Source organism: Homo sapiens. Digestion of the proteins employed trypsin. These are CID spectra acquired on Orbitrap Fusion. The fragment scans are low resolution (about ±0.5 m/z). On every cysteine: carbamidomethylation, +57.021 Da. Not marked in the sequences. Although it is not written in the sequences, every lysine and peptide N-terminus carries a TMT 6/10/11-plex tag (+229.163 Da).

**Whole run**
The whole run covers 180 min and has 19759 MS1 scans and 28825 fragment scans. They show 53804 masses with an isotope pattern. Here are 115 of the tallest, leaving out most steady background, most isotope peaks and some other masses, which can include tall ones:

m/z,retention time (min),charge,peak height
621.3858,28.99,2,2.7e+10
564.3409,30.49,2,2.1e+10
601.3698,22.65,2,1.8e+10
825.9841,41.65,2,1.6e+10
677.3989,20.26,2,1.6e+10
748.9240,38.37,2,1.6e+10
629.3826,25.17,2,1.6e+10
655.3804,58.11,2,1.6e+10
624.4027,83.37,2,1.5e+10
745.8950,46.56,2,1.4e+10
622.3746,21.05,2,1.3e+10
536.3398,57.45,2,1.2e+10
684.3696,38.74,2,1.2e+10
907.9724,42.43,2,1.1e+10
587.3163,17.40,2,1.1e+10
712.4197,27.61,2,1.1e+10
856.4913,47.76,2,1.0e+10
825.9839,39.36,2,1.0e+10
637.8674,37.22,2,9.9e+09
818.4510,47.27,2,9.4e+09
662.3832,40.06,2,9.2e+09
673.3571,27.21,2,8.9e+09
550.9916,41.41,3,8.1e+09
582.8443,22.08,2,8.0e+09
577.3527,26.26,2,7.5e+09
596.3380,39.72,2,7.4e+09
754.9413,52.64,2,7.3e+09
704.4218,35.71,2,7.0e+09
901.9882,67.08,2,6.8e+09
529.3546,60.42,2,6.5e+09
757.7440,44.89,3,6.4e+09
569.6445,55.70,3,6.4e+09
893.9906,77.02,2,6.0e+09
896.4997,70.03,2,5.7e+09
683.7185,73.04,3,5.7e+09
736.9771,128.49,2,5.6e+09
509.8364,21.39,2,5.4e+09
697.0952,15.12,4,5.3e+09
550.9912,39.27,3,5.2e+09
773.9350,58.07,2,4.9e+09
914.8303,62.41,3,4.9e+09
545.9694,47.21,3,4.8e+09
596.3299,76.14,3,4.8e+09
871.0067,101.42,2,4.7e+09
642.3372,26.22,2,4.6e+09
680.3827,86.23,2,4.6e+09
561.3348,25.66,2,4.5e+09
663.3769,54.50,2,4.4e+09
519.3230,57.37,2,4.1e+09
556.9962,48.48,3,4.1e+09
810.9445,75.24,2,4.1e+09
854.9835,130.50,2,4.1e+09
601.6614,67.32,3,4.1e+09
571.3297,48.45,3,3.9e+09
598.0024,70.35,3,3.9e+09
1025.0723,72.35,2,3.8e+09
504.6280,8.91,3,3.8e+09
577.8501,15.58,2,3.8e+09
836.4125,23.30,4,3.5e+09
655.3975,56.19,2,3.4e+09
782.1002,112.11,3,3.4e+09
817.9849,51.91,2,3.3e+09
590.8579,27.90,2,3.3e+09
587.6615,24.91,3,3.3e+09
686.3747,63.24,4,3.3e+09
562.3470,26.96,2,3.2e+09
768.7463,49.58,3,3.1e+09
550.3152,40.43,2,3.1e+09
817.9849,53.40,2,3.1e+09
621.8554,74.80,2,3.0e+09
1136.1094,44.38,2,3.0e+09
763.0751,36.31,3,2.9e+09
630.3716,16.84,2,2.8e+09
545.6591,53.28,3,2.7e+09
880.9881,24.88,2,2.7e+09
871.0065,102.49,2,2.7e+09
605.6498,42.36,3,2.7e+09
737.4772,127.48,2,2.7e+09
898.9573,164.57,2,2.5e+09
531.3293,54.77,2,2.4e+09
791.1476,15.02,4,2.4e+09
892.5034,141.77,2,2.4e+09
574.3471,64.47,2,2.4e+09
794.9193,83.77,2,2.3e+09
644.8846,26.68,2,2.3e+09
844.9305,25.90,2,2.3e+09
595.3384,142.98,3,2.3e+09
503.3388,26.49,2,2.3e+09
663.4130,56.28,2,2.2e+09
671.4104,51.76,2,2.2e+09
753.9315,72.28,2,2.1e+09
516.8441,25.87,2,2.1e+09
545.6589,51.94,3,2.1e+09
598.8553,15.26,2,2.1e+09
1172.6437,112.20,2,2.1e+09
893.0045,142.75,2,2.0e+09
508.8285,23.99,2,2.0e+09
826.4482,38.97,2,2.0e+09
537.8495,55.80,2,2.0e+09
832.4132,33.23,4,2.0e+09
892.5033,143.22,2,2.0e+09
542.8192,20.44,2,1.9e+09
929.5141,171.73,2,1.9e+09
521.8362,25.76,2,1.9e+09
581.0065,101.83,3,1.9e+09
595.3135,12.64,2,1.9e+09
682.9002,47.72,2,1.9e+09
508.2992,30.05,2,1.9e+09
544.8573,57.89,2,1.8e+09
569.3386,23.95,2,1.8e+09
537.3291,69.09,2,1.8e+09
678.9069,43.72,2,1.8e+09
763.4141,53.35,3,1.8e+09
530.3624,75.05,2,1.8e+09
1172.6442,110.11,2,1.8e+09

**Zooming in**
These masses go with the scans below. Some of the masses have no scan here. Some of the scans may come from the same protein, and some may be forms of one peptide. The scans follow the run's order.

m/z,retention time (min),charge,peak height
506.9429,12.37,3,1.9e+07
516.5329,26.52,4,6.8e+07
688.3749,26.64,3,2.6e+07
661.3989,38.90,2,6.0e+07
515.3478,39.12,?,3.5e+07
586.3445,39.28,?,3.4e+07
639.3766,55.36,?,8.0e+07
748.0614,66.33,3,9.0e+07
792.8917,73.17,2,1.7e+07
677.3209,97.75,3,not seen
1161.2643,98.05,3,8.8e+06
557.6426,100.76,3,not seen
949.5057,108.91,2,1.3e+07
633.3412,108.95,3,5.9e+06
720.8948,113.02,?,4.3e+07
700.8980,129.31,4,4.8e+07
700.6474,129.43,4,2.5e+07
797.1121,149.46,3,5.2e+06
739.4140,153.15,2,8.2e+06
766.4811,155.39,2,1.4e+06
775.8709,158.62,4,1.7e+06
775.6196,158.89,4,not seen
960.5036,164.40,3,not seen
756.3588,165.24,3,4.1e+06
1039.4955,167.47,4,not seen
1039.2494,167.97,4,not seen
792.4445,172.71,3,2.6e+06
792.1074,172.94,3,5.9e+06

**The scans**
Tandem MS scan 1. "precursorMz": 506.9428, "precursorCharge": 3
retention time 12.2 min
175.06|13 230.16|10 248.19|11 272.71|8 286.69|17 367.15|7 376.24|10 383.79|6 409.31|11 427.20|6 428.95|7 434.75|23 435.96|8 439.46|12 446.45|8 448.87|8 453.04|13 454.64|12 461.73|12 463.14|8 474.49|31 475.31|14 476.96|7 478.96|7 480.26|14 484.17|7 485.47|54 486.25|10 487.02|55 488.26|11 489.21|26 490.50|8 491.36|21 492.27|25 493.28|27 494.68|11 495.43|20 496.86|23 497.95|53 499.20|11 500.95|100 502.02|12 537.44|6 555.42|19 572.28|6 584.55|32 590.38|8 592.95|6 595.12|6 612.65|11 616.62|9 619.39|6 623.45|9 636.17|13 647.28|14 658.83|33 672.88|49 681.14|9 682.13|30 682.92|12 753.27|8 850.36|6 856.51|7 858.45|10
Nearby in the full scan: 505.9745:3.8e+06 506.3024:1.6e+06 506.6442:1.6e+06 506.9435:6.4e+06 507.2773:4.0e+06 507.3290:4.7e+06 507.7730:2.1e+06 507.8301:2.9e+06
Fragment ions: 175.06: y(1) +R | 409.31: y(3) +PH | 753.27: y(6) +SCP | 850.36: y(7) +P | 474.49: y(8)++ +P | 485.47: b(2) +RV | 572.28: b(3) +S | 286.69: b(3)++ | 383.79: b(5)++ +PP | 427.20: b(6)++ +S | 672.88: b(10)++ | 489.21: y(4)-NH3 | 500.95: precursor-H2O+++
Match: RVSPPSCPPHR
Reliability: firm, 99%

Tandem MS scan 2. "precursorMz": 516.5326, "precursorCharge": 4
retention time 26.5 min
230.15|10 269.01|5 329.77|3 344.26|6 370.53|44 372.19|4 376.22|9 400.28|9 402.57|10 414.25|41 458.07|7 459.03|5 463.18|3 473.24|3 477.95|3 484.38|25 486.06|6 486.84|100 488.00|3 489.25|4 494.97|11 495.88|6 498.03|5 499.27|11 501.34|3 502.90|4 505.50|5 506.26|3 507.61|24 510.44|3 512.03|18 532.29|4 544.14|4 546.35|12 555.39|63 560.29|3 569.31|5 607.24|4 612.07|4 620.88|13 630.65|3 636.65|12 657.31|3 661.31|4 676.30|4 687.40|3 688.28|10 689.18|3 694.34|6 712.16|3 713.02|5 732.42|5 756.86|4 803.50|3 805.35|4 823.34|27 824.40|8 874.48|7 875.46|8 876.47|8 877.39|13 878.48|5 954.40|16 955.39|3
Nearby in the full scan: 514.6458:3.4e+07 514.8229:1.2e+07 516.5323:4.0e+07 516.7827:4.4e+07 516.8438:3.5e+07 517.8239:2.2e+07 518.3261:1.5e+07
Fragment ions: 376.22: y(1) +K | 463.18: y(2) +S | 486.84: y(8)++ | 555.39: y(9)++ +H | 370.53: y(9)+++ | 620.88: y(10)++ +M | 414.25: y(10)+++ | 607.24: b(3) +YLT | 694.34: b(4) +S | 823.34: b(5) +E | 954.40: b(6) +M | 805.35: b(5)-H2O | 546.35: b(7)++ or y(9)-H2O++ | 688.28: y(5) or b(10)++ | 512.03: precursor-H2O++++ | 824.40: b(5) isotope | 955.39: b(6) isotope
Match: YLTSEMHGARPGASK
Reliability: firm, 99%

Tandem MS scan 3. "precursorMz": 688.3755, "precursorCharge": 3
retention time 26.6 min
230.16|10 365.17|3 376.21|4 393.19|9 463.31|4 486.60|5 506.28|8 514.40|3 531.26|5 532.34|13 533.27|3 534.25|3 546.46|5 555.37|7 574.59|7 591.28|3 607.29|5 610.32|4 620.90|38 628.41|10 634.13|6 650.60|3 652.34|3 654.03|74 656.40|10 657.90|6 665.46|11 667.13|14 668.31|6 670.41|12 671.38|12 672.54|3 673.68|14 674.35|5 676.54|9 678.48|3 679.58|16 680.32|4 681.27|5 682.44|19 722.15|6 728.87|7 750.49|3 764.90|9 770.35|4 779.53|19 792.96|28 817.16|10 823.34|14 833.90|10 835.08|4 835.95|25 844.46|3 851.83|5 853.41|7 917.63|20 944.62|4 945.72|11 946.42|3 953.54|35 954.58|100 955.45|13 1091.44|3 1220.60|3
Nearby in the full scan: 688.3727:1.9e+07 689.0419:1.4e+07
Same neutral mass as scan 2, at another charge and at about the same time. Recurring here: that scan's b(3), b(5), b(6), y(1), y(2), y(9)++ and y(10)++.
Fragment ions: 376.21: y(1) +K | 463.31: y(2) +S | 534.25: y(3) +A | 591.28: y(4) +G | 555.37: y(9)++ | 620.90: y(10)++ +M | 728.87: y(12)++ +SE | 779.53: y(13)++ +T | 393.19: b(1) +Y | 506.28: b(2) +L | 607.29: b(3) +T | 823.34: b(5) +SE | 954.58: b(6) +M | 1091.44: b(7) +H | 610.32: b(9)++ +GA | 670.41: y(5)-H2O | 679.58: b(10)-H2O++ | 676.54: y(11)-H2O++ or b(4)-H2O | 682.44: precursor-H2O+++ | 955.45: b(6) isotope
Match: YLTSEMHGARPGASK
Reliability: firm, 99%

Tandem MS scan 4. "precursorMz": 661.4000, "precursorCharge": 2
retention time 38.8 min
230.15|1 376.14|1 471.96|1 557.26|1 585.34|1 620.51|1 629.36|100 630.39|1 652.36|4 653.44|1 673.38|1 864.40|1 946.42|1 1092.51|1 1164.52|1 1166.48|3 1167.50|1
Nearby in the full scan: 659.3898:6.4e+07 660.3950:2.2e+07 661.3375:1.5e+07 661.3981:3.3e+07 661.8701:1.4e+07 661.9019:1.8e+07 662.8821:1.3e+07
Fragment ions: 376.14: y(1) +K | 585.34: b(4) | 946.42: b(7) +M[Oxidation]TL | 652.36: precursor-H2O++
Match: GGQIM[Oxidation]TLK
Reliability: good, 90%

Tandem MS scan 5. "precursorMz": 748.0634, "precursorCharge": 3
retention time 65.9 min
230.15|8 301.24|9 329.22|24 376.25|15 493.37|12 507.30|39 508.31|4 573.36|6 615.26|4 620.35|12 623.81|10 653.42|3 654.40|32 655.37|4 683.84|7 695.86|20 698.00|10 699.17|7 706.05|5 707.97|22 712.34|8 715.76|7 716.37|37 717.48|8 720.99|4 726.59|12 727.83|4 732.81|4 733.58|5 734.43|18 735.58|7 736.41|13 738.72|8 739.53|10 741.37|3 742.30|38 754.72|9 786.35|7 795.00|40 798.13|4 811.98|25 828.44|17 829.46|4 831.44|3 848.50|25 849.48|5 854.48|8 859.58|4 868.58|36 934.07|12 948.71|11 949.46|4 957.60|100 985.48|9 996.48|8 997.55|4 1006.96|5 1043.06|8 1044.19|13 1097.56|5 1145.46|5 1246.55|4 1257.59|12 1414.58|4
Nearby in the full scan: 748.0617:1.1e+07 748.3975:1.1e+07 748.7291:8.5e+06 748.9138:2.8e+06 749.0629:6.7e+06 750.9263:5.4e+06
Fragment ions: 376.25: y(1) +K | 507.30: y(2) +M | 620.35: y(3) +I | 734.43: y(4) +N | 848.50: y(5) +N | 985.48: y(6) +H | 493.37: y(6)++ | 1145.46: y(7) +C | 573.36: y(7)++ | 1246.55: y(8) +T | 623.81: y(8)++ | 1414.58: y(10) +PA | 707.97: y(10)++ | 795.00: y(12)++ +SS | 957.60: y(15)++ +PLD | 329.22: b(1) +V | 654.40: b(4) +PLD | 741.37: b(5) +S | 828.44: b(6) +S | 996.48: b(8) +PA | 1097.56: b(9) +T | 1257.59: b(10) +C | 698.00: b(11)++ +H | 754.72: b(12)++ +N | 811.98: b(13)++ +N | 868.58: b(14)++ +I | 934.07: b(15)++ +M | 716.37: y(4)-H2O | 831.44: y(5)-NH3 | 859.58: b(14)-H2O++ | 301.24: a(1) | 742.30: precursor-H2O+++ | 508.31: y(2) isotope | 655.37: b(4) isotope | 717.48: y(4)-H2O isotope | 735.58: y(4) isotope | 829.46: b(6) isotope | 849.48: y(5) isotope | 997.55: b(8) isotope
Match: VPLDSSPATCHNNIMK
Reliability: firm, 99%

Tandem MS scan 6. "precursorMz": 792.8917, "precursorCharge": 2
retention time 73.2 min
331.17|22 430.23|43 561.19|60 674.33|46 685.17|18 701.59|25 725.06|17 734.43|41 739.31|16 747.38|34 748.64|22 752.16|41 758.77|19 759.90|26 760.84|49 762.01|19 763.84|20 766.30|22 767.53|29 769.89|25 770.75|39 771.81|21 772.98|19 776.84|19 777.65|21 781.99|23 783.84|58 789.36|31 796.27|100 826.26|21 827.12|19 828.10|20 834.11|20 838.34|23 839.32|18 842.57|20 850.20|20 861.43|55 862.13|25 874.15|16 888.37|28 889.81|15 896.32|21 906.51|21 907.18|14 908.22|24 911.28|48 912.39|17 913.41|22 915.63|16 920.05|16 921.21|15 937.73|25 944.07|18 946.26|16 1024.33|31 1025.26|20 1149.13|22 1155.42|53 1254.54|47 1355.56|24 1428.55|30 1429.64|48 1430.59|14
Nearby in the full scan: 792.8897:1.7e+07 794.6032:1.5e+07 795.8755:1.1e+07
Fragment ions: 796.27: y(6) | 911.28: y(7) +D | 1024.33: y(8) +I | 1155.42: y(9) +M | 1254.54: y(10) +V | 331.17: b(1) +T | 430.23: b(2) +V | 561.19: b(3) +M | 674.33: b(4) +I | 789.36: b(5) +D | 888.37: b(6) +V | 783.84: precursor-H2O++ | 912.39: y(7) isotope | 1025.26: y(8) isotope
Match: TVMIDVCTTCR
Reliability: firm, 99%

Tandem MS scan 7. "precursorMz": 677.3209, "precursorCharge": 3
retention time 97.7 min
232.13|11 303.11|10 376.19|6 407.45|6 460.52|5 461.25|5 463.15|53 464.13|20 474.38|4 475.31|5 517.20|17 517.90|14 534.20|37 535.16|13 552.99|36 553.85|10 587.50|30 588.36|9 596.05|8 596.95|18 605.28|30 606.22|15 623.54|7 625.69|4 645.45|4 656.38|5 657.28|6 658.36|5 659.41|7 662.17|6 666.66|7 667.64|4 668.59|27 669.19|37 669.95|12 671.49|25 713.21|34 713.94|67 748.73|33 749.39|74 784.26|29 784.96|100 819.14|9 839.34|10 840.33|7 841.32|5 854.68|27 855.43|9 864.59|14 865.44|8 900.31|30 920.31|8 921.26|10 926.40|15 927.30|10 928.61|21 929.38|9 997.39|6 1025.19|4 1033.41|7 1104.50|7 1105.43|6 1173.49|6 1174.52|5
Fragment ions: 232.13: y(2) +GR | 303.11: y(3) +A | 463.15: y(4) +C | 534.20: y(5) +A | 605.28: y(6) +A | 839.34: y(8) +YA | 926.40: y(9) +S | 997.39: y(10) +A | 920.31: b(6) | 1033.41: b(7) +L | 1104.50: b(8) +A | 552.99: b(8)++ | 713.21: b(11)++ +SYA | 748.73: b(12)++ +A | 784.26: b(13)++ +A | 864.59: b(14)++ +C | 900.31: b(15)++ +A | 928.61: b(16)++ +G | 1173.49: b(9)-H2O | 587.50: b(9)-H2O++ | 855.43: b(14)-H2O++ | 517.20: y(5)-NH3 or b(7)++ | 671.49: precursor-H2O+++ | 464.13: y(4) isotope | 535.16: y(5) isotope | 606.22: y(6) isotope | 840.33: y(8) isotope | 927.30: y(9) isotope | 1105.43: b(8) isotope | 1174.52: b(9)-H2O isotope
Match: ECLCGALASYAAACAGR
Reliability: firm, 99%

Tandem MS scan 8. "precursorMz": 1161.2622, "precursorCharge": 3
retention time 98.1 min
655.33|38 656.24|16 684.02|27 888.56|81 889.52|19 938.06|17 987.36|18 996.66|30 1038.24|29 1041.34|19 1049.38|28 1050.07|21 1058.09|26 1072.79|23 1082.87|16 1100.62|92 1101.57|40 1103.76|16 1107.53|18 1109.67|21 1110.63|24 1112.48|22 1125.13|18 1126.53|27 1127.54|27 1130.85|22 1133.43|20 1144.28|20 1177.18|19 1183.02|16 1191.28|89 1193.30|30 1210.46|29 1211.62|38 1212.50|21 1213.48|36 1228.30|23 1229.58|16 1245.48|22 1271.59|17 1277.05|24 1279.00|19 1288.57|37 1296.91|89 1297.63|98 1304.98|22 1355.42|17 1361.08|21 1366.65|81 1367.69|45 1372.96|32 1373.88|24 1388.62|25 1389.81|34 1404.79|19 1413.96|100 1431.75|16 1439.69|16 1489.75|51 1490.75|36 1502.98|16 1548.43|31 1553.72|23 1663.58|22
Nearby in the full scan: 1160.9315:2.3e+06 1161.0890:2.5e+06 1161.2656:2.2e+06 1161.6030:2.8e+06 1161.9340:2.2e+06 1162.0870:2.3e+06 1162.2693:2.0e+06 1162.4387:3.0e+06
Fragment ions: 888.56: y(6) | 1100.62: y(8) +PD | 1388.62: y(10) +CQ | 1489.75: y(11) +T | 1058.09: y(16)++ | 1271.59: y(20)++ | 1413.96: y(22)++ +VW | 1548.43: y(25)++ +PGD | 655.33: b(4) | 1366.65: b(10) | 684.02: b(10)++ | 996.66: b(15)++ | 1191.28: b(18)++ +TCQ | 1296.91: b(20)++ +PD | 1389.81: b(22)++ +GQ | 1553.72: b(25)++ +TLL | 1404.79: y(22)-H2O++ | 938.06: b(14)-H2O++ | 1211.62: y(9)-NH3 or y(19)-H2O++ | 656.24: b(4) isotope | 889.52: y(6) isotope | 1101.57: y(8) isotope | 1367.69: b(10) isotope | 1490.75: y(11) isotope
Match: RPGDVWTLPDQCHTVTCQPDGQTLLK via the M+1 peak
Reliability: tentative, 50%
Close rivals: RPGDVWTLPDQCHTVTCQ[Deamidated]PDGQTLLK - speculative, 20%; RPGDVWTLPDQ[Deamidated]CHTVTCQPDGQTLLK - speculative, 15%

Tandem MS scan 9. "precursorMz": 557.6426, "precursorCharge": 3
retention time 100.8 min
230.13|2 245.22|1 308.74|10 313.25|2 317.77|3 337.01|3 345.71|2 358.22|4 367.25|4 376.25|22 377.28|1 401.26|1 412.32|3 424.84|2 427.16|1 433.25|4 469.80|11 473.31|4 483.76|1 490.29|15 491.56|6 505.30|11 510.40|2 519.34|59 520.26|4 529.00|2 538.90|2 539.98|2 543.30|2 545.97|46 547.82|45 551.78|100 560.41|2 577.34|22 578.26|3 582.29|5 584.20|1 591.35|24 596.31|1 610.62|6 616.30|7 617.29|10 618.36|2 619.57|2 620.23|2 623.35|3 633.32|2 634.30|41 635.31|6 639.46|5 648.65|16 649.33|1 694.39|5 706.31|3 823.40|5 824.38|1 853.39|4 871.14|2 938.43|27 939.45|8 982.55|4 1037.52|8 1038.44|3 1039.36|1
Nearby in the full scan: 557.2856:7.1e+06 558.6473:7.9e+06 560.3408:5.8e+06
Fragment ions: 376.25: y(1) +K | 490.29: y(2) +N | 577.34: y(3) +S | 634.30: y(4) +G | 317.77: y(4)++ | 367.25: y(5)++ +V | 623.35: b(3) +VFF | 694.39: b(4) +A | 823.40: b(5) +E | 412.32: b(5)++ | 938.43: b(6) +D | 469.80: b(6)++ | 1037.52: b(7) +V | 519.34: b(7)++ | 547.82: b(8)++ +G | 591.35: b(9)++ +S | 648.65: b(10)++ +N | 473.31: y(2)-NH3 | 616.30: y(4)-H2O | 617.29: y(4)-NH3 | 510.40: b(7)-H2O++ | 582.29: b(9)-H2O++ | 639.46: b(10)-H2O++ | 551.78: precursor-H2O+++ | 377.28: y(1) isotope | 578.26: y(3) isotope | 618.36: y(4)-NH3 isotope | 635.31: y(4) isotope | 824.38: b(5) isotope | 939.45: b(6) isotope | 1038.44: b(7) isotope
Match: VFFAEDVGSNK
Reliability: firm, 99%

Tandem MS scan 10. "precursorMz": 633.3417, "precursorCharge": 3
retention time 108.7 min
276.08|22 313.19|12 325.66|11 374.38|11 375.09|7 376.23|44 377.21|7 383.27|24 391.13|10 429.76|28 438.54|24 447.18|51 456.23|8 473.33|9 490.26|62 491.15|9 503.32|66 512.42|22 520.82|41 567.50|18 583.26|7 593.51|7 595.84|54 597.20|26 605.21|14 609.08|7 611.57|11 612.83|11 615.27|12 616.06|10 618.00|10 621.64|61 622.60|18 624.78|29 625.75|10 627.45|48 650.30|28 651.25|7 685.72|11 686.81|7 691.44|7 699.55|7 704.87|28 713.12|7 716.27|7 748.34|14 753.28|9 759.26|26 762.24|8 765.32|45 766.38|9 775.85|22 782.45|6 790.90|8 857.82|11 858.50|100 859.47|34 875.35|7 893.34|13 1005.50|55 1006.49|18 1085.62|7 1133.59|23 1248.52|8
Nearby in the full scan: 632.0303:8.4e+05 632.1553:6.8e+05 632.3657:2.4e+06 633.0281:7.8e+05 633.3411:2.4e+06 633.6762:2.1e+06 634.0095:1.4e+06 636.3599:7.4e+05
Fragment ions: 376.23: y(1) +K | 490.26: y(2) +N | 650.30: y(3) +C | 325.66: y(3)++ | 765.32: y(4) +D | 383.27: y(4)++ | 893.34: y(5) +Q | 447.18: y(5)++ | 520.82: y(6)++ +F | 456.23: b(2) +IL | 759.26: b(5) +TSD | 858.50: b(6) +V | 429.76: b(6)++ | 1005.50: b(7) +F | 503.32: b(7)++ | 1133.59: b(8) +Q | 567.50: b(8)++ | 1248.52: b(9) +D | 624.78: b(9)++ | 704.87: b(10)++ +C | 762.24: b(11)++ +N | 473.33: y(2)-NH3 | 748.34: y(4)-NH3 | 875.35: y(5)-H2O | 627.45: precursor-H2O+++ | 377.21: y(1) isotope | 491.15: y(2) isotope | 651.25: y(3) isotope | 766.38: y(4) isotope | 859.47: b(6) isotope | 1006.49: b(7) isotope
Match: ILTSDVFQDCNK
Reliability: firm, 99%

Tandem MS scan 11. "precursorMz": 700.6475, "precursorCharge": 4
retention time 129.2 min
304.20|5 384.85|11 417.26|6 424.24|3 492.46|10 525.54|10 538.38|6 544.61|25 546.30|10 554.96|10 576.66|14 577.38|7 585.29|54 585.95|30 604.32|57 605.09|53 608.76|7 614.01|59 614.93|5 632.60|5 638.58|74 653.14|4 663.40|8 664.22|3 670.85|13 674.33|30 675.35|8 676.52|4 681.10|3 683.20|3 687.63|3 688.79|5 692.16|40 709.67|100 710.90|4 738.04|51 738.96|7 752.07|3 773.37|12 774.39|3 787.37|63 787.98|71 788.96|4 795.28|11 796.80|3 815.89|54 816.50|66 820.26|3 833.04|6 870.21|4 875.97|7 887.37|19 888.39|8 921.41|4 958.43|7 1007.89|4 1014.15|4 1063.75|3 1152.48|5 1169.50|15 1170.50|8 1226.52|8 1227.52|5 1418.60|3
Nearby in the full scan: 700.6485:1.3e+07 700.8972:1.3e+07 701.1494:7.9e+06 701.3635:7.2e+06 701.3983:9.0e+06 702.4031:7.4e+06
Fragment ions: 304.20: y(2) +ER | 417.26: y(3) +L | 546.30: y(4) +E | 674.33: y(5) +Q | 773.37: y(6) +V | 887.37: y(7) +N | 958.43: y(8) +A | 1169.50: y(10) +PN | 585.29: y(10)++ | 1226.52: y(11) +G | 614.01: y(11)++ | 663.40: y(12)++ +V | 692.16: y(13)++ +G | 796.80: y(15)++ +PI | 384.85: b(5)++ | 554.96: b(8)++ +IQV | 604.32: b(9)++ +V | 709.67: b(11)++ +PI | 738.04: b(12)++ +G | 787.37: b(13)++ +V | 815.89: b(14)++ +G | 921.41: b(16)++ +PN | 1014.15: b(18)++ +AN | 1063.75: b(19)++ +V | 1152.48: y(10)-NH3 | 675.35: y(5) isotope | 774.39: y(6) isotope | 888.39: y(7) isotope | 1170.50: y(10) isotope | 1227.52: y(11) isotope
Match: RLPGDIQVVPIGVGPNANVQELER
Reliability: firm, 99%

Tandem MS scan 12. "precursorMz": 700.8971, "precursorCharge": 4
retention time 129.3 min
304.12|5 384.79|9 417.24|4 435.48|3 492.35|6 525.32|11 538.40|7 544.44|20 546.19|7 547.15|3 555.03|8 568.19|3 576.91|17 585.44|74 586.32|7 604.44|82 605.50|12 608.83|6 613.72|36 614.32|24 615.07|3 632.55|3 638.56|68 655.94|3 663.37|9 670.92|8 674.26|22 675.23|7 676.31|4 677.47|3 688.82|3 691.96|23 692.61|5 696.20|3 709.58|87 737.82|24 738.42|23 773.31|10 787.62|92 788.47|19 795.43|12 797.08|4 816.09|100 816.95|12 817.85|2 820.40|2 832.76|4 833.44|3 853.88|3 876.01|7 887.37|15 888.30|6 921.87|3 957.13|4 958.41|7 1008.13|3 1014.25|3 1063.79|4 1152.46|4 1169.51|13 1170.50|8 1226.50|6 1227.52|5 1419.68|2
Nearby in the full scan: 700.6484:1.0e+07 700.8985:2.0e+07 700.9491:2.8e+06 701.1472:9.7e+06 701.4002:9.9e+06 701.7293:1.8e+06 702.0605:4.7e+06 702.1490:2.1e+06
Fragment ions: 304.12: y(2) +ER | 417.24: y(3) +L | 546.19: y(4) +E | 674.26: y(5) +Q | 773.31: y(6) +V | 887.37: y(7) +N | 958.41: y(8) +A | 1169.51: y(10) +PN | 585.44: y(10)++ | 1226.50: y(11) +G | 613.72: y(11)++ | 663.37: y(12)++ +V | 691.96: y(13)++ +G | 797.08: y(15)++ +PI | 384.79: b(5)++ | 555.03: b(8)++ +IQV | 604.44: b(9)++ +V | 709.58: b(11)++ +PI | 737.82: b(12)++ +G | 787.62: b(13)++ +V | 816.09: b(14)++ +G | 957.13: b(17)++ +PNA | 1014.25: b(18)++ +N | 1063.79: b(19)++ +V | 1152.46: y(10)-NH3 | 696.20: precursor-H2O++++ | 547.15: y(4) isotope | 675.23: y(5) isotope | 888.30: y(7) isotope | 1170.50: y(10) isotope | 1227.52: y(11) isotope
Match: RLPGDIQVVPIGVGPNANVQELER via the M+1 peak
Reliability: good, 90%

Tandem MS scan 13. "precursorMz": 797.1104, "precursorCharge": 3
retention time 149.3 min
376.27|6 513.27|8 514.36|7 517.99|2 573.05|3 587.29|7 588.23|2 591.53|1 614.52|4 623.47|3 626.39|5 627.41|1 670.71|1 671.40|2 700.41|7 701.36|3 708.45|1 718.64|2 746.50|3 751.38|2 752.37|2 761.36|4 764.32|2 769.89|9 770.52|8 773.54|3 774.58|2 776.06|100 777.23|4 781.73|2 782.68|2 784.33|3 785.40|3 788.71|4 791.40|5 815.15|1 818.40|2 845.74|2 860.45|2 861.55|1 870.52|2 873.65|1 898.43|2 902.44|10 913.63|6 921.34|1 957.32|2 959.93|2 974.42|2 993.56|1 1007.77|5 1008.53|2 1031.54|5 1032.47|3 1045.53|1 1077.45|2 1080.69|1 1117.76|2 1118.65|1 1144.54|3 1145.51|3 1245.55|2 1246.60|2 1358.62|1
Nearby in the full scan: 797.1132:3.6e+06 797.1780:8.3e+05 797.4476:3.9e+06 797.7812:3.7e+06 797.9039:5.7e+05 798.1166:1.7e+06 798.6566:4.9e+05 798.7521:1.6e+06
Fragment ions: 376.27: y(1) +K | 513.27: y(2) +H | 626.39: y(3) +L | 773.54: y(4) +F | 1031.54: y(7) +GNS | 746.50: y(11)++ | 902.44: y(14)++ +LPT | 587.29: b(3) +IED | 700.41: b(4) +L | 870.52: a(6) | 588.23: b(3) isotope | 627.41: y(3) isotope | 701.36: b(4) isotope | 1032.47: y(7) isotope
Match: IEDLPTM[Oxidation]VTLGNSFLHK
Reliability: firm, 99%

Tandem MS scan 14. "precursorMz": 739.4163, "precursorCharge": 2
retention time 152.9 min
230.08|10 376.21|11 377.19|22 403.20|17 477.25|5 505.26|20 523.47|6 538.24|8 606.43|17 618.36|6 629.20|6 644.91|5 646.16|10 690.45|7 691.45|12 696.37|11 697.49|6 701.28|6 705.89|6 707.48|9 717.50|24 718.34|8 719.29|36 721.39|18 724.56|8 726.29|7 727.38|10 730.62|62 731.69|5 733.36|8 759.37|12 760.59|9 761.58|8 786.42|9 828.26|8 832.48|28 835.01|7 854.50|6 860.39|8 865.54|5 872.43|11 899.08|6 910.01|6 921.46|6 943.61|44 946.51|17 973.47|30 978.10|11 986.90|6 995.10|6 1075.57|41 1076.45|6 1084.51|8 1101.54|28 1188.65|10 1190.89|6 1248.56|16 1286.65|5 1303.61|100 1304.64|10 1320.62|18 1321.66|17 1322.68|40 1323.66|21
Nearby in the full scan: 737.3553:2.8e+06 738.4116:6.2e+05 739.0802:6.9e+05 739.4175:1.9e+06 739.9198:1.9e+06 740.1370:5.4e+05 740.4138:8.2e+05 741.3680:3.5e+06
Fragment ions: 403.20: y(3) +LDR | 646.16: y(5) +NE | 759.37: y(6) +L | 872.43: y(7) +L | 973.47: y(8) +T | 1101.54: y(9) +Q | 377.19: b(1) +F | 505.26: b(2) +Q | 606.43: b(3) +T | 719.29: b(4) +L | 832.48: b(5) +L | 946.51: b(6) +N | 1075.57: b(7) +E | 1188.65: b(8) +L | 1303.61: b(9) +D | 629.20: y(5)-NH3 | 854.50: y(7)-H2O | 1084.51: y(9)-NH3 | 701.28: b(4)-H2O | 1286.65: b(9)-NH3 | 477.25: a(2) | 691.45: a(4) | 730.62: precursor-H2O++ | 1076.45: b(7) isotope | 1304.64: b(9) isotope
Match: FQTLLNELDR
Reliability: firm, 99%

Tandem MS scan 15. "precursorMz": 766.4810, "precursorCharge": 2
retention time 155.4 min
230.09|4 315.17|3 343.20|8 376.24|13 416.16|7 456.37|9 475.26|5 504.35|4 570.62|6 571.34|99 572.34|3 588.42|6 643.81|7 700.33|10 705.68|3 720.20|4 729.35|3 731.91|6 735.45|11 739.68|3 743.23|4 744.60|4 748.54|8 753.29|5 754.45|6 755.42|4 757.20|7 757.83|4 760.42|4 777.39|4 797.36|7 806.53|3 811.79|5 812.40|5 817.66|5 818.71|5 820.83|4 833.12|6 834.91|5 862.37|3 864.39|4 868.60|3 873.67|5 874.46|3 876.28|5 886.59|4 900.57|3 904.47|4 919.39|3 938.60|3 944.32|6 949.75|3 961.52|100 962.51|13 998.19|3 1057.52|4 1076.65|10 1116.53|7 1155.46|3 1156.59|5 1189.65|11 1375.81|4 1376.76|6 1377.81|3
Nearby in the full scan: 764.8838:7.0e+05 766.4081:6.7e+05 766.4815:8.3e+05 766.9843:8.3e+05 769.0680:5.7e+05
Fragment ions: 376.24: y(1) +K | 475.26: y(2) +V | 588.42: y(3) +I | 735.45: y(4) +F | 961.52: y(6) +PE | 1076.65: y(7) +D | 1189.65: y(8) +I | 343.20: b(1) +I | 456.37: b(2) +I | 571.34: b(3) +D | 797.36: b(5) +PE | 1057.52: b(7) +FI | 1156.59: b(8) +V | 315.17: a(1) | 572.34: b(3) isotope | 962.51: y(6) isotope
Match: IIDPEFIVK
Reliability: firm, 99%

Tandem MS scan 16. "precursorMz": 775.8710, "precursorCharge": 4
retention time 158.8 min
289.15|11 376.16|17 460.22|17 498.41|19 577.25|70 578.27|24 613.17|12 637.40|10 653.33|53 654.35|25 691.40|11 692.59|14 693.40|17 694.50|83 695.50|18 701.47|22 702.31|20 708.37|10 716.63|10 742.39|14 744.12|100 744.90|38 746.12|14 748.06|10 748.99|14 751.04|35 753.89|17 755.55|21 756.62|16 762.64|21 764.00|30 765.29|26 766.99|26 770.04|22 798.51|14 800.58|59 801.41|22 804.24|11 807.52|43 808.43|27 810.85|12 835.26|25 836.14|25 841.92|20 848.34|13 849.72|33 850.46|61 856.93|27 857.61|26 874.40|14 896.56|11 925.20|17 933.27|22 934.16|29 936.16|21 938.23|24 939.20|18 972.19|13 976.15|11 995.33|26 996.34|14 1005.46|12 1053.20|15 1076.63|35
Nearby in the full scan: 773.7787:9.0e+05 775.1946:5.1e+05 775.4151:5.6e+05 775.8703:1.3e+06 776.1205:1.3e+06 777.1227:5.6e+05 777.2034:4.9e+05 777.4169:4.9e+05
Fragment ions: 577.25: y(5) | 691.40: y(6) +N | 835.26: y(8) +GS | 995.33: y(9) +C | 498.41: y(9)++ | 637.40: y(11)++ +DY | 701.47: y(12)++ +Q | 751.04: y(13)++ +V | 856.93: y(15)++ +VL | 653.33: b(3) +YLF | 694.50: b(9)++ | 800.58: b(11)++ +VL | 849.72: b(12)++ +V | 1053.20: b(15)++ +QDY | 807.52: y(14)++ or b(5) | 578.27: y(5) isotope | 654.35: b(3) isotope | 996.34: y(9) isotope
Match: YLFPGECQYVLVQDYCGSNPGTFR via the M+1 peak
Reliability: good, 90%

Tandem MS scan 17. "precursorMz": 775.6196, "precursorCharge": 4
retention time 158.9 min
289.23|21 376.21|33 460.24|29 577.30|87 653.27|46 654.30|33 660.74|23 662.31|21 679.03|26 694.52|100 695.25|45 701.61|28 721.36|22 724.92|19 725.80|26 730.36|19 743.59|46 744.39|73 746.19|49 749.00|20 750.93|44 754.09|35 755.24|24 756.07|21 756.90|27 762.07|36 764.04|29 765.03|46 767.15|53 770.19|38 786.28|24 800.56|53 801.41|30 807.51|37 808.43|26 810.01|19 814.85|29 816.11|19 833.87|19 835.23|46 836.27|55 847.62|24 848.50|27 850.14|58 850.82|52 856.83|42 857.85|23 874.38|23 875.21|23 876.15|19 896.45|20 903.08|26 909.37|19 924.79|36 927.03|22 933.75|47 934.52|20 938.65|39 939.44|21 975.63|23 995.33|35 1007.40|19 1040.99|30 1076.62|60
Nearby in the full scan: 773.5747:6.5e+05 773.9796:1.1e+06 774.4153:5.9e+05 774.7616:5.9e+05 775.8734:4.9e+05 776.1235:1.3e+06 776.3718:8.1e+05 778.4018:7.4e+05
Fragment ions: 577.30: y(5) | 289.23: y(5)++ | 835.23: y(8) +GSN | 995.33: y(9) +C | 701.61: y(12)++ +QDY | 750.93: y(13)++ +V | 856.83: y(15)++ +VL | 938.65: y(16)++ +Y | 653.27: b(3) +YLF | 850.14: b(12)++ | 807.51: y(14)++ or b(5)
Match: YLFPGECQYVLVQDYCGSNPGTFR
Reliability: good, 90%

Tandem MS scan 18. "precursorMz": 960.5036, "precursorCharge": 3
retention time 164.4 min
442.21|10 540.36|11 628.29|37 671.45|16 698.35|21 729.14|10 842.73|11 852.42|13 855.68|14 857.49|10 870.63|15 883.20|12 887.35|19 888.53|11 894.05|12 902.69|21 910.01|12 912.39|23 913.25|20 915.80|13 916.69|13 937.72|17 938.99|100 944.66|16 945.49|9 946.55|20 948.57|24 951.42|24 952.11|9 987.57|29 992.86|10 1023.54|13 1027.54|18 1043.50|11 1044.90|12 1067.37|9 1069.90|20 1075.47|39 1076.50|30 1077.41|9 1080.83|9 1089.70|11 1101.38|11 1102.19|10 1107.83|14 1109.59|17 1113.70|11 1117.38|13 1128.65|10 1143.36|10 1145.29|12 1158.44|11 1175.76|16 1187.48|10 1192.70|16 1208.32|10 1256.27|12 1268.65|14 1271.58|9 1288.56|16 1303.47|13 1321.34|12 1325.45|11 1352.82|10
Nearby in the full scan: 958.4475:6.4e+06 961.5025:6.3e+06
Fragment ions: 540.36: y(4) | 912.39: y(8) | 1075.47: y(9) +Y | 1288.56: y(11) +NV | 946.55: y(17)++ | 1175.76: y(21)++ | 1268.65: y(23)++ +VS | 442.21: b(2) +LV | 628.29: b(4) +SV | 987.57: b(7) +PYV | 902.69: b(15)++ | 1352.82: b(23)++ | 1271.58: y(11)-NH3 | 1076.50: y(9) isotope
Match: LVSVPYVGGNM[Oxidation]EVNVYGAIMHEVR via the M+1 peak
Reliability: firm, 99%

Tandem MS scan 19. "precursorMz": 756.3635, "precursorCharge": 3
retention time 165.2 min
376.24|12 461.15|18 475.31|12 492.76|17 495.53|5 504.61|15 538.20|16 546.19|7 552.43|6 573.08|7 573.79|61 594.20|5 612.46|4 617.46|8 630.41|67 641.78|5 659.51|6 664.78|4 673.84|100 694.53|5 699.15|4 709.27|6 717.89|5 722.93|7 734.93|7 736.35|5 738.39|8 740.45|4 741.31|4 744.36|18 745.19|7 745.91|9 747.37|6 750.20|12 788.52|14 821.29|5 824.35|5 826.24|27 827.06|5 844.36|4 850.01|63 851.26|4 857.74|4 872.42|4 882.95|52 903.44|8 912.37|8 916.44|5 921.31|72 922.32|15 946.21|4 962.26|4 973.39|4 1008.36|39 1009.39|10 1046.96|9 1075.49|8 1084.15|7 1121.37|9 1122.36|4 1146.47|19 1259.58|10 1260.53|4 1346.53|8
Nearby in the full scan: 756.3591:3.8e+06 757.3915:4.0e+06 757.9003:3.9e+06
Fragment ions: 594.20: y(5) | 709.27: y(6) +D | 824.35: y(7) +D | 921.31: y(8) +P | 461.15: y(8)++ | 1008.36: y(9) +S | 504.61: y(9)++ | 1121.37: y(10) +L | 912.37: b(5) | 1075.49: b(6) +Y | 538.20: b(6)++ | 1146.47: b(7) +A | 573.79: b(7)++ | 1259.58: b(8) +L | 630.41: b(8)++ | 1346.53: b(9) +S | 673.84: b(9)++ | 916.44: b(14)++ | 973.39: b(15)++ +N | 1046.96: b(16)++ +F | 664.78: b(9)-H2O++ | 922.32: y(8) isotope | 1009.39: y(9) isotope | 1122.36: y(10) isotope | 1260.53: b(8) isotope
Match: FEVFCYALSPDDGTNFR
Reliability: firm, 99%

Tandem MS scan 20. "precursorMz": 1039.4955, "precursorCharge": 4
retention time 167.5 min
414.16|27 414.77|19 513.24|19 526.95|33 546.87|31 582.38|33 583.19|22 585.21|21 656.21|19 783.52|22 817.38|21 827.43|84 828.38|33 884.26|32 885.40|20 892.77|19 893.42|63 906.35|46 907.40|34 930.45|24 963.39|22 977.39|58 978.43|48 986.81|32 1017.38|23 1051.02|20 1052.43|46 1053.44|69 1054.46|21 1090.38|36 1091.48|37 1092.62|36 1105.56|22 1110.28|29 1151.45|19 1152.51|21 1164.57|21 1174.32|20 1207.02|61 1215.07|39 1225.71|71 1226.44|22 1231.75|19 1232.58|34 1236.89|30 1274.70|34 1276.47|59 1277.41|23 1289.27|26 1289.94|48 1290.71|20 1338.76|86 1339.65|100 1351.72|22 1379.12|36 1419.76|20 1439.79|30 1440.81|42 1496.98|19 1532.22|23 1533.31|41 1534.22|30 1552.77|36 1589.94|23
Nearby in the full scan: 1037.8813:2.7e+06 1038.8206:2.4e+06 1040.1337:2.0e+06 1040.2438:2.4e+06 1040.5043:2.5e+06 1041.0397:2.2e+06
Fragment ions: 585.21: y(4) | 656.21: y(5) +A | 906.35: y(7) +SY | 977.39: y(8) +A | 1090.38: y(9) +I | 1174.32: y(19)++ | 1231.75: y(20)++ +D | 1439.79: y(23)++ +CQQ | 513.24: b(3) +VLA | 1289.27: b(20)++ | 1338.76: b(21)++ +V | 1151.45: b(18)-H2O++ | 414.16: a(2) | 907.40: y(7) isotope
Match: VLAPATFYAICQQDSCHQEQVCEVIASYAHLCR via the M+1 peak
Reliability: tentative, 40%
Close rivals: VLAPATFYAICQQDSCHQ[Deamidated]EQVCEVIASYAHLCR - speculative, 20%; VLAPATFYAICQ[Deamidated]QDSCHQEQVCEVIASYAHLCR - speculative, 15%; VLAPATFYAICQQ[Deamidated]DSCHQEQVCEVIASYAHLCR - speculative, 5%

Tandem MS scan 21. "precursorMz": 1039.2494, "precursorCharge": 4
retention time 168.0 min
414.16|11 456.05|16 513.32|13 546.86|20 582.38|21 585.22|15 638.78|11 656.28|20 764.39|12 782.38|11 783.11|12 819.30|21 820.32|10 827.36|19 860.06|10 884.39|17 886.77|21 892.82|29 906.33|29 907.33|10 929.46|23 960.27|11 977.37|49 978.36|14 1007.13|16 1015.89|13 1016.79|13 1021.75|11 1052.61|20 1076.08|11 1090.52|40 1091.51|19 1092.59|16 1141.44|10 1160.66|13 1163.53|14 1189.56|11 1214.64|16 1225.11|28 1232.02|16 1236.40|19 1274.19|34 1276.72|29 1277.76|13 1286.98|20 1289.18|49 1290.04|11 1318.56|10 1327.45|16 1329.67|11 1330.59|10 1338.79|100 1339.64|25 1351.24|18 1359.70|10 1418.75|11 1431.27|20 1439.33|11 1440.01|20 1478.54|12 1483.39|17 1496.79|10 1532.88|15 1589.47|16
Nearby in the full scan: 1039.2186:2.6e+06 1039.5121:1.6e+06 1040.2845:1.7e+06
Fragment ions: 585.22: y(4) | 656.28: y(5) +A | 819.30: y(6) +Y | 906.33: y(7) +S | 977.37: y(8) +A | 1090.52: y(9) +I | 1189.56: y(10) +V | 1318.56: y(11) +E | 1478.54: y(12) +C | 1359.70: y(22)++ | 1440.01: y(23)++ +C | 513.32: b(3) +VLA | 782.38: b(6) +PAT | 929.46: b(7) +F | 1163.53: b(9) +YA | 1276.72: b(10) +I | 1160.66: b(18)++ | 1225.11: b(19)++ +E | 1289.18: b(20)++ +Q | 1338.79: b(21)++ +V | 1483.39: b(23)++ +CE | 1532.88: b(24)++ +V | 1589.47: b(25)++ +I | 1274.19: b(31)+++ | 764.39: b(6)-H2O | 1329.67: b(21)-H2O++ | 414.16: a(2) | 582.38: a(4) or b(9)++ | 960.27: y(23)+++ or y(8)-NH3 | 1418.75: b(22)++ or b(11)-H2O | 820.32: y(6) isotope | 907.33: y(7) isotope | 978.36: y(8) isotope | 1091.51: y(9) isotope | 1277.76: b(10) isotope
Match: VLAPATFYAICQQDSCHQEQVCEVIASYAHLCR
Reliability: firm, 99%

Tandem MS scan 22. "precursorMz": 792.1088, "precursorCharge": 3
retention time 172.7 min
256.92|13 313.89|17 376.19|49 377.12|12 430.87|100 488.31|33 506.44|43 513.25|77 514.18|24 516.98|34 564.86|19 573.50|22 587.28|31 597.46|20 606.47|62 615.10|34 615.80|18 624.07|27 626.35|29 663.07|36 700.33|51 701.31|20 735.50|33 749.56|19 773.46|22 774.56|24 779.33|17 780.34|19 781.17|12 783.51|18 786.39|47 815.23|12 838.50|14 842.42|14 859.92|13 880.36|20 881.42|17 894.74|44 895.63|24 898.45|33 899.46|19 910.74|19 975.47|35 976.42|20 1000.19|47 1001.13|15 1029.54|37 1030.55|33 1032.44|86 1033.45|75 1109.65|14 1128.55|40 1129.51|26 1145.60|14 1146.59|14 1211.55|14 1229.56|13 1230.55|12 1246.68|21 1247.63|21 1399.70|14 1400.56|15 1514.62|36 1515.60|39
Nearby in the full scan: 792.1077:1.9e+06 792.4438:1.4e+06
Against scan 13, this peptide measures about 15.00 Da lighter. Recurring here: that scan's b(3), y(1), y(2), y(3) and y(4). Moved by the same mass, divided by the ion's charge: scan 13's y(14)++ to 894.74.
Fragment ions: 376.19: y(1) +K | 513.25: y(2) +H | 626.35: y(3) +L | 313.89: y(3)++ | 773.46: y(4) +F | 430.87: y(5)++ +S | 975.47: y(6) +N[Deamidated] | 488.31: y(6)++ | 1032.44: y(7) +G | 516.98: y(7)++ | 1145.60: y(8) +L | 573.50: y(8)++ | 1246.68: y(9) +T | 624.07: y(9)++ | 894.74: y(14)++ | 587.28: b(3) +IED | 898.45: b(6) +LPT | 1029.54: b(7) +M | 1128.55: b(8) +V | 1229.56: b(9) +T | 1399.70: b(11) +LG | 1514.62: b(12) +N[Deamidated] | 1000.19: b(16)++ | 842.42: y(5)-H2O | 779.33: b(5)-H2O | 880.36: b(6)-H2O | 1211.55: b(9)-H2O | 606.47: b(9)-H2O++ | 663.07: b(10)-H2O++ | 700.33: b(4) or b(11)++ | 780.34: y(12)-H2O++ or b(5)-NH3 | 786.39: precursor-H2O+++ | 377.12: y(1) isotope | 514.18: y(2) isotope | 899.46: b(6) isotope | 976.42: y(6) isotope | 1129.51: b(8) isotope | 1230.55: b(9) isotope | 1515.60: b(12) isotope
Match: IEDLPTMVTLGN[Deamidated]SFLHK
Reliability: firm, 98%

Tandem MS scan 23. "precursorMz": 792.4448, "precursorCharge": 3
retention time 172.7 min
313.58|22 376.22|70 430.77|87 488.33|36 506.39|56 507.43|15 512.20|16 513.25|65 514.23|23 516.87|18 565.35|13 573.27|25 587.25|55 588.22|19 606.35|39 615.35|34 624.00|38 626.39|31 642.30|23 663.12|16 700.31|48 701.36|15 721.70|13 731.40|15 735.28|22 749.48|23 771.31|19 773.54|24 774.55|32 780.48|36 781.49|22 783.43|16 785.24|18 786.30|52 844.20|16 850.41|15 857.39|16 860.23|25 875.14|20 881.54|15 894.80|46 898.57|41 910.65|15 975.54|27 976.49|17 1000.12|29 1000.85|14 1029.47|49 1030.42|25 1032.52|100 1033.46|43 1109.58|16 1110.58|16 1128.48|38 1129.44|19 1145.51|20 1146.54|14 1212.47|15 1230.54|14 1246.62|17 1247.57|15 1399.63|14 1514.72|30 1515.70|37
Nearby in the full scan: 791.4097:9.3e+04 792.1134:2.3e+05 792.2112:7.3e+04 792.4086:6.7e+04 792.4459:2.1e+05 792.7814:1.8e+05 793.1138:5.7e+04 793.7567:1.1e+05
Fragment ions: 376.22: y(1) +K | 513.25: y(2) +H | 626.39: y(3) +L | 313.58: y(3)++ | 773.54: y(4) +F | 430.77: y(5)++ +S | 975.54: y(6) +N[Deamidated] | 488.33: y(6)++ | 1032.52: y(7) +G | 516.87: y(7)++ | 1145.51: y(8) +L | 573.27: y(8)++ | 1246.62: y(9) +T | 624.00: y(9)++ | 894.80: y(14)++ | 587.25: b(3) +IED | 898.57: b(6) +LPT | 1029.47: b(7) +M | 1128.48: b(8) +V | 615.35: b(9)++ +T | 1399.63: b(11) +LG | 1514.72: b(12) +N[Deamidated] | 875.14: b(14)++ +SF | 1000.12: b(16)++ +LH | 1110.58: b(8)-H2O | 606.35: b(9)-H2O++ | 700.31: b(4) or b(11)++ | 786.30: precursor-H2O+++ | 514.23: y(2) isotope | 588.22: b(3) isotope | 976.49: y(6) isotope | 1030.42: b(7) isotope | 1033.46: y(7) isotope | 1129.44: b(8) isotope | 1146.54: y(8) isotope | 1247.57: y(9) isotope
Match: IEDLPTMVTLGN[Deamidated]SFLHK via the M+1 peak
Reliability: good, 90%

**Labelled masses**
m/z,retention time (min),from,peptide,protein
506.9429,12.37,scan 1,RVSPPSCPPHR,VWF
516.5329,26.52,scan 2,YLTSEMHGARPGASK,VWF
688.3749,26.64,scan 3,YLTSEMHGARPGASK,VWF
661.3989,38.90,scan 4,GGQIM[Oxidation]TLK,VWF
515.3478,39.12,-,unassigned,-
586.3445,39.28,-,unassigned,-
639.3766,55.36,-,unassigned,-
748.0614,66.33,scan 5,VPLDSSPATCHNNIMK,VWF
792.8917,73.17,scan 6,TVMIDVCTTCR,VWF
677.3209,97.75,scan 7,ECLCGALASYAAACAGR,VWF
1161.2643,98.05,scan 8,RPGDVWTLPDQCHTVTCQPDGQTLLK via the M+1 peak (modification uncertain),VWF
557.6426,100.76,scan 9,VFFAEDVGSNK,APP
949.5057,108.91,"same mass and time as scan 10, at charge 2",ILTSDVFQDCNK,VWF
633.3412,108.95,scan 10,ILTSDVFQDCNK,VWF
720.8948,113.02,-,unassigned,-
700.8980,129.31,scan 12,RLPGDIQVVPIGVGPNANVQELER via the M+1 peak,VWF
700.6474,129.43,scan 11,RLPGDIQVVPIGVGPNANVQELER,VWF
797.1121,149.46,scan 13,IEDLPTM[Oxidation]VTLGNSFLHK,VWF
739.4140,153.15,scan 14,FQTLLNELDR,DAAM2
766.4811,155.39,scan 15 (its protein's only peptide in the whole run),IIDPEFIVK,VIT (rests on one peptide)
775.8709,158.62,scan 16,YLFPGECQYVLVQDYCGSNPGTFR via the M+1 peak,VWF
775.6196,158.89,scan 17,YLFPGECQYVLVQDYCGSNPGTFR,VWF
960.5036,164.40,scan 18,LVSVPYVGGNM[Oxidation]EVNVYGAIMHEVR via the M+1 peak,VWF
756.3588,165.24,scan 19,FEVFCYALSPDDGTNFR,OGT
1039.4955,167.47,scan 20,VLAPATFYAICQQDSCHQEQVCEVIASYAHLCR via the M+1 peak (modification uncertain),VWF
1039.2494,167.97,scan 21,VLAPATFYAICQQDSCHQEQVCEVIASYAHLCR,VWF
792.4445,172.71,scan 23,IEDLPTMVTLGN[Deamidated]SFLHK via the M+1 peak,VWF
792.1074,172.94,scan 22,IEDLPTMVTLGN[Deamidated]SFLHK,VWF

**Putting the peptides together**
- Scans 1, 2, 3, 4, 5, 6, 7, 8, 10, 11, 12, 13, 16, 17, 18, 20, 21, 22 and 23: 13 peptides of von Willebrand factor (VWF, P04275). These scans cover residues 620-636, 883-906, 1037-1052, 1062-1073, 1618-1641, 1780-1794, 1854-1870, 1888-1913, 2028-2051, 2153-2185, 2369-2379, 2594-2604 and 2655-2662 of its 2813 residues.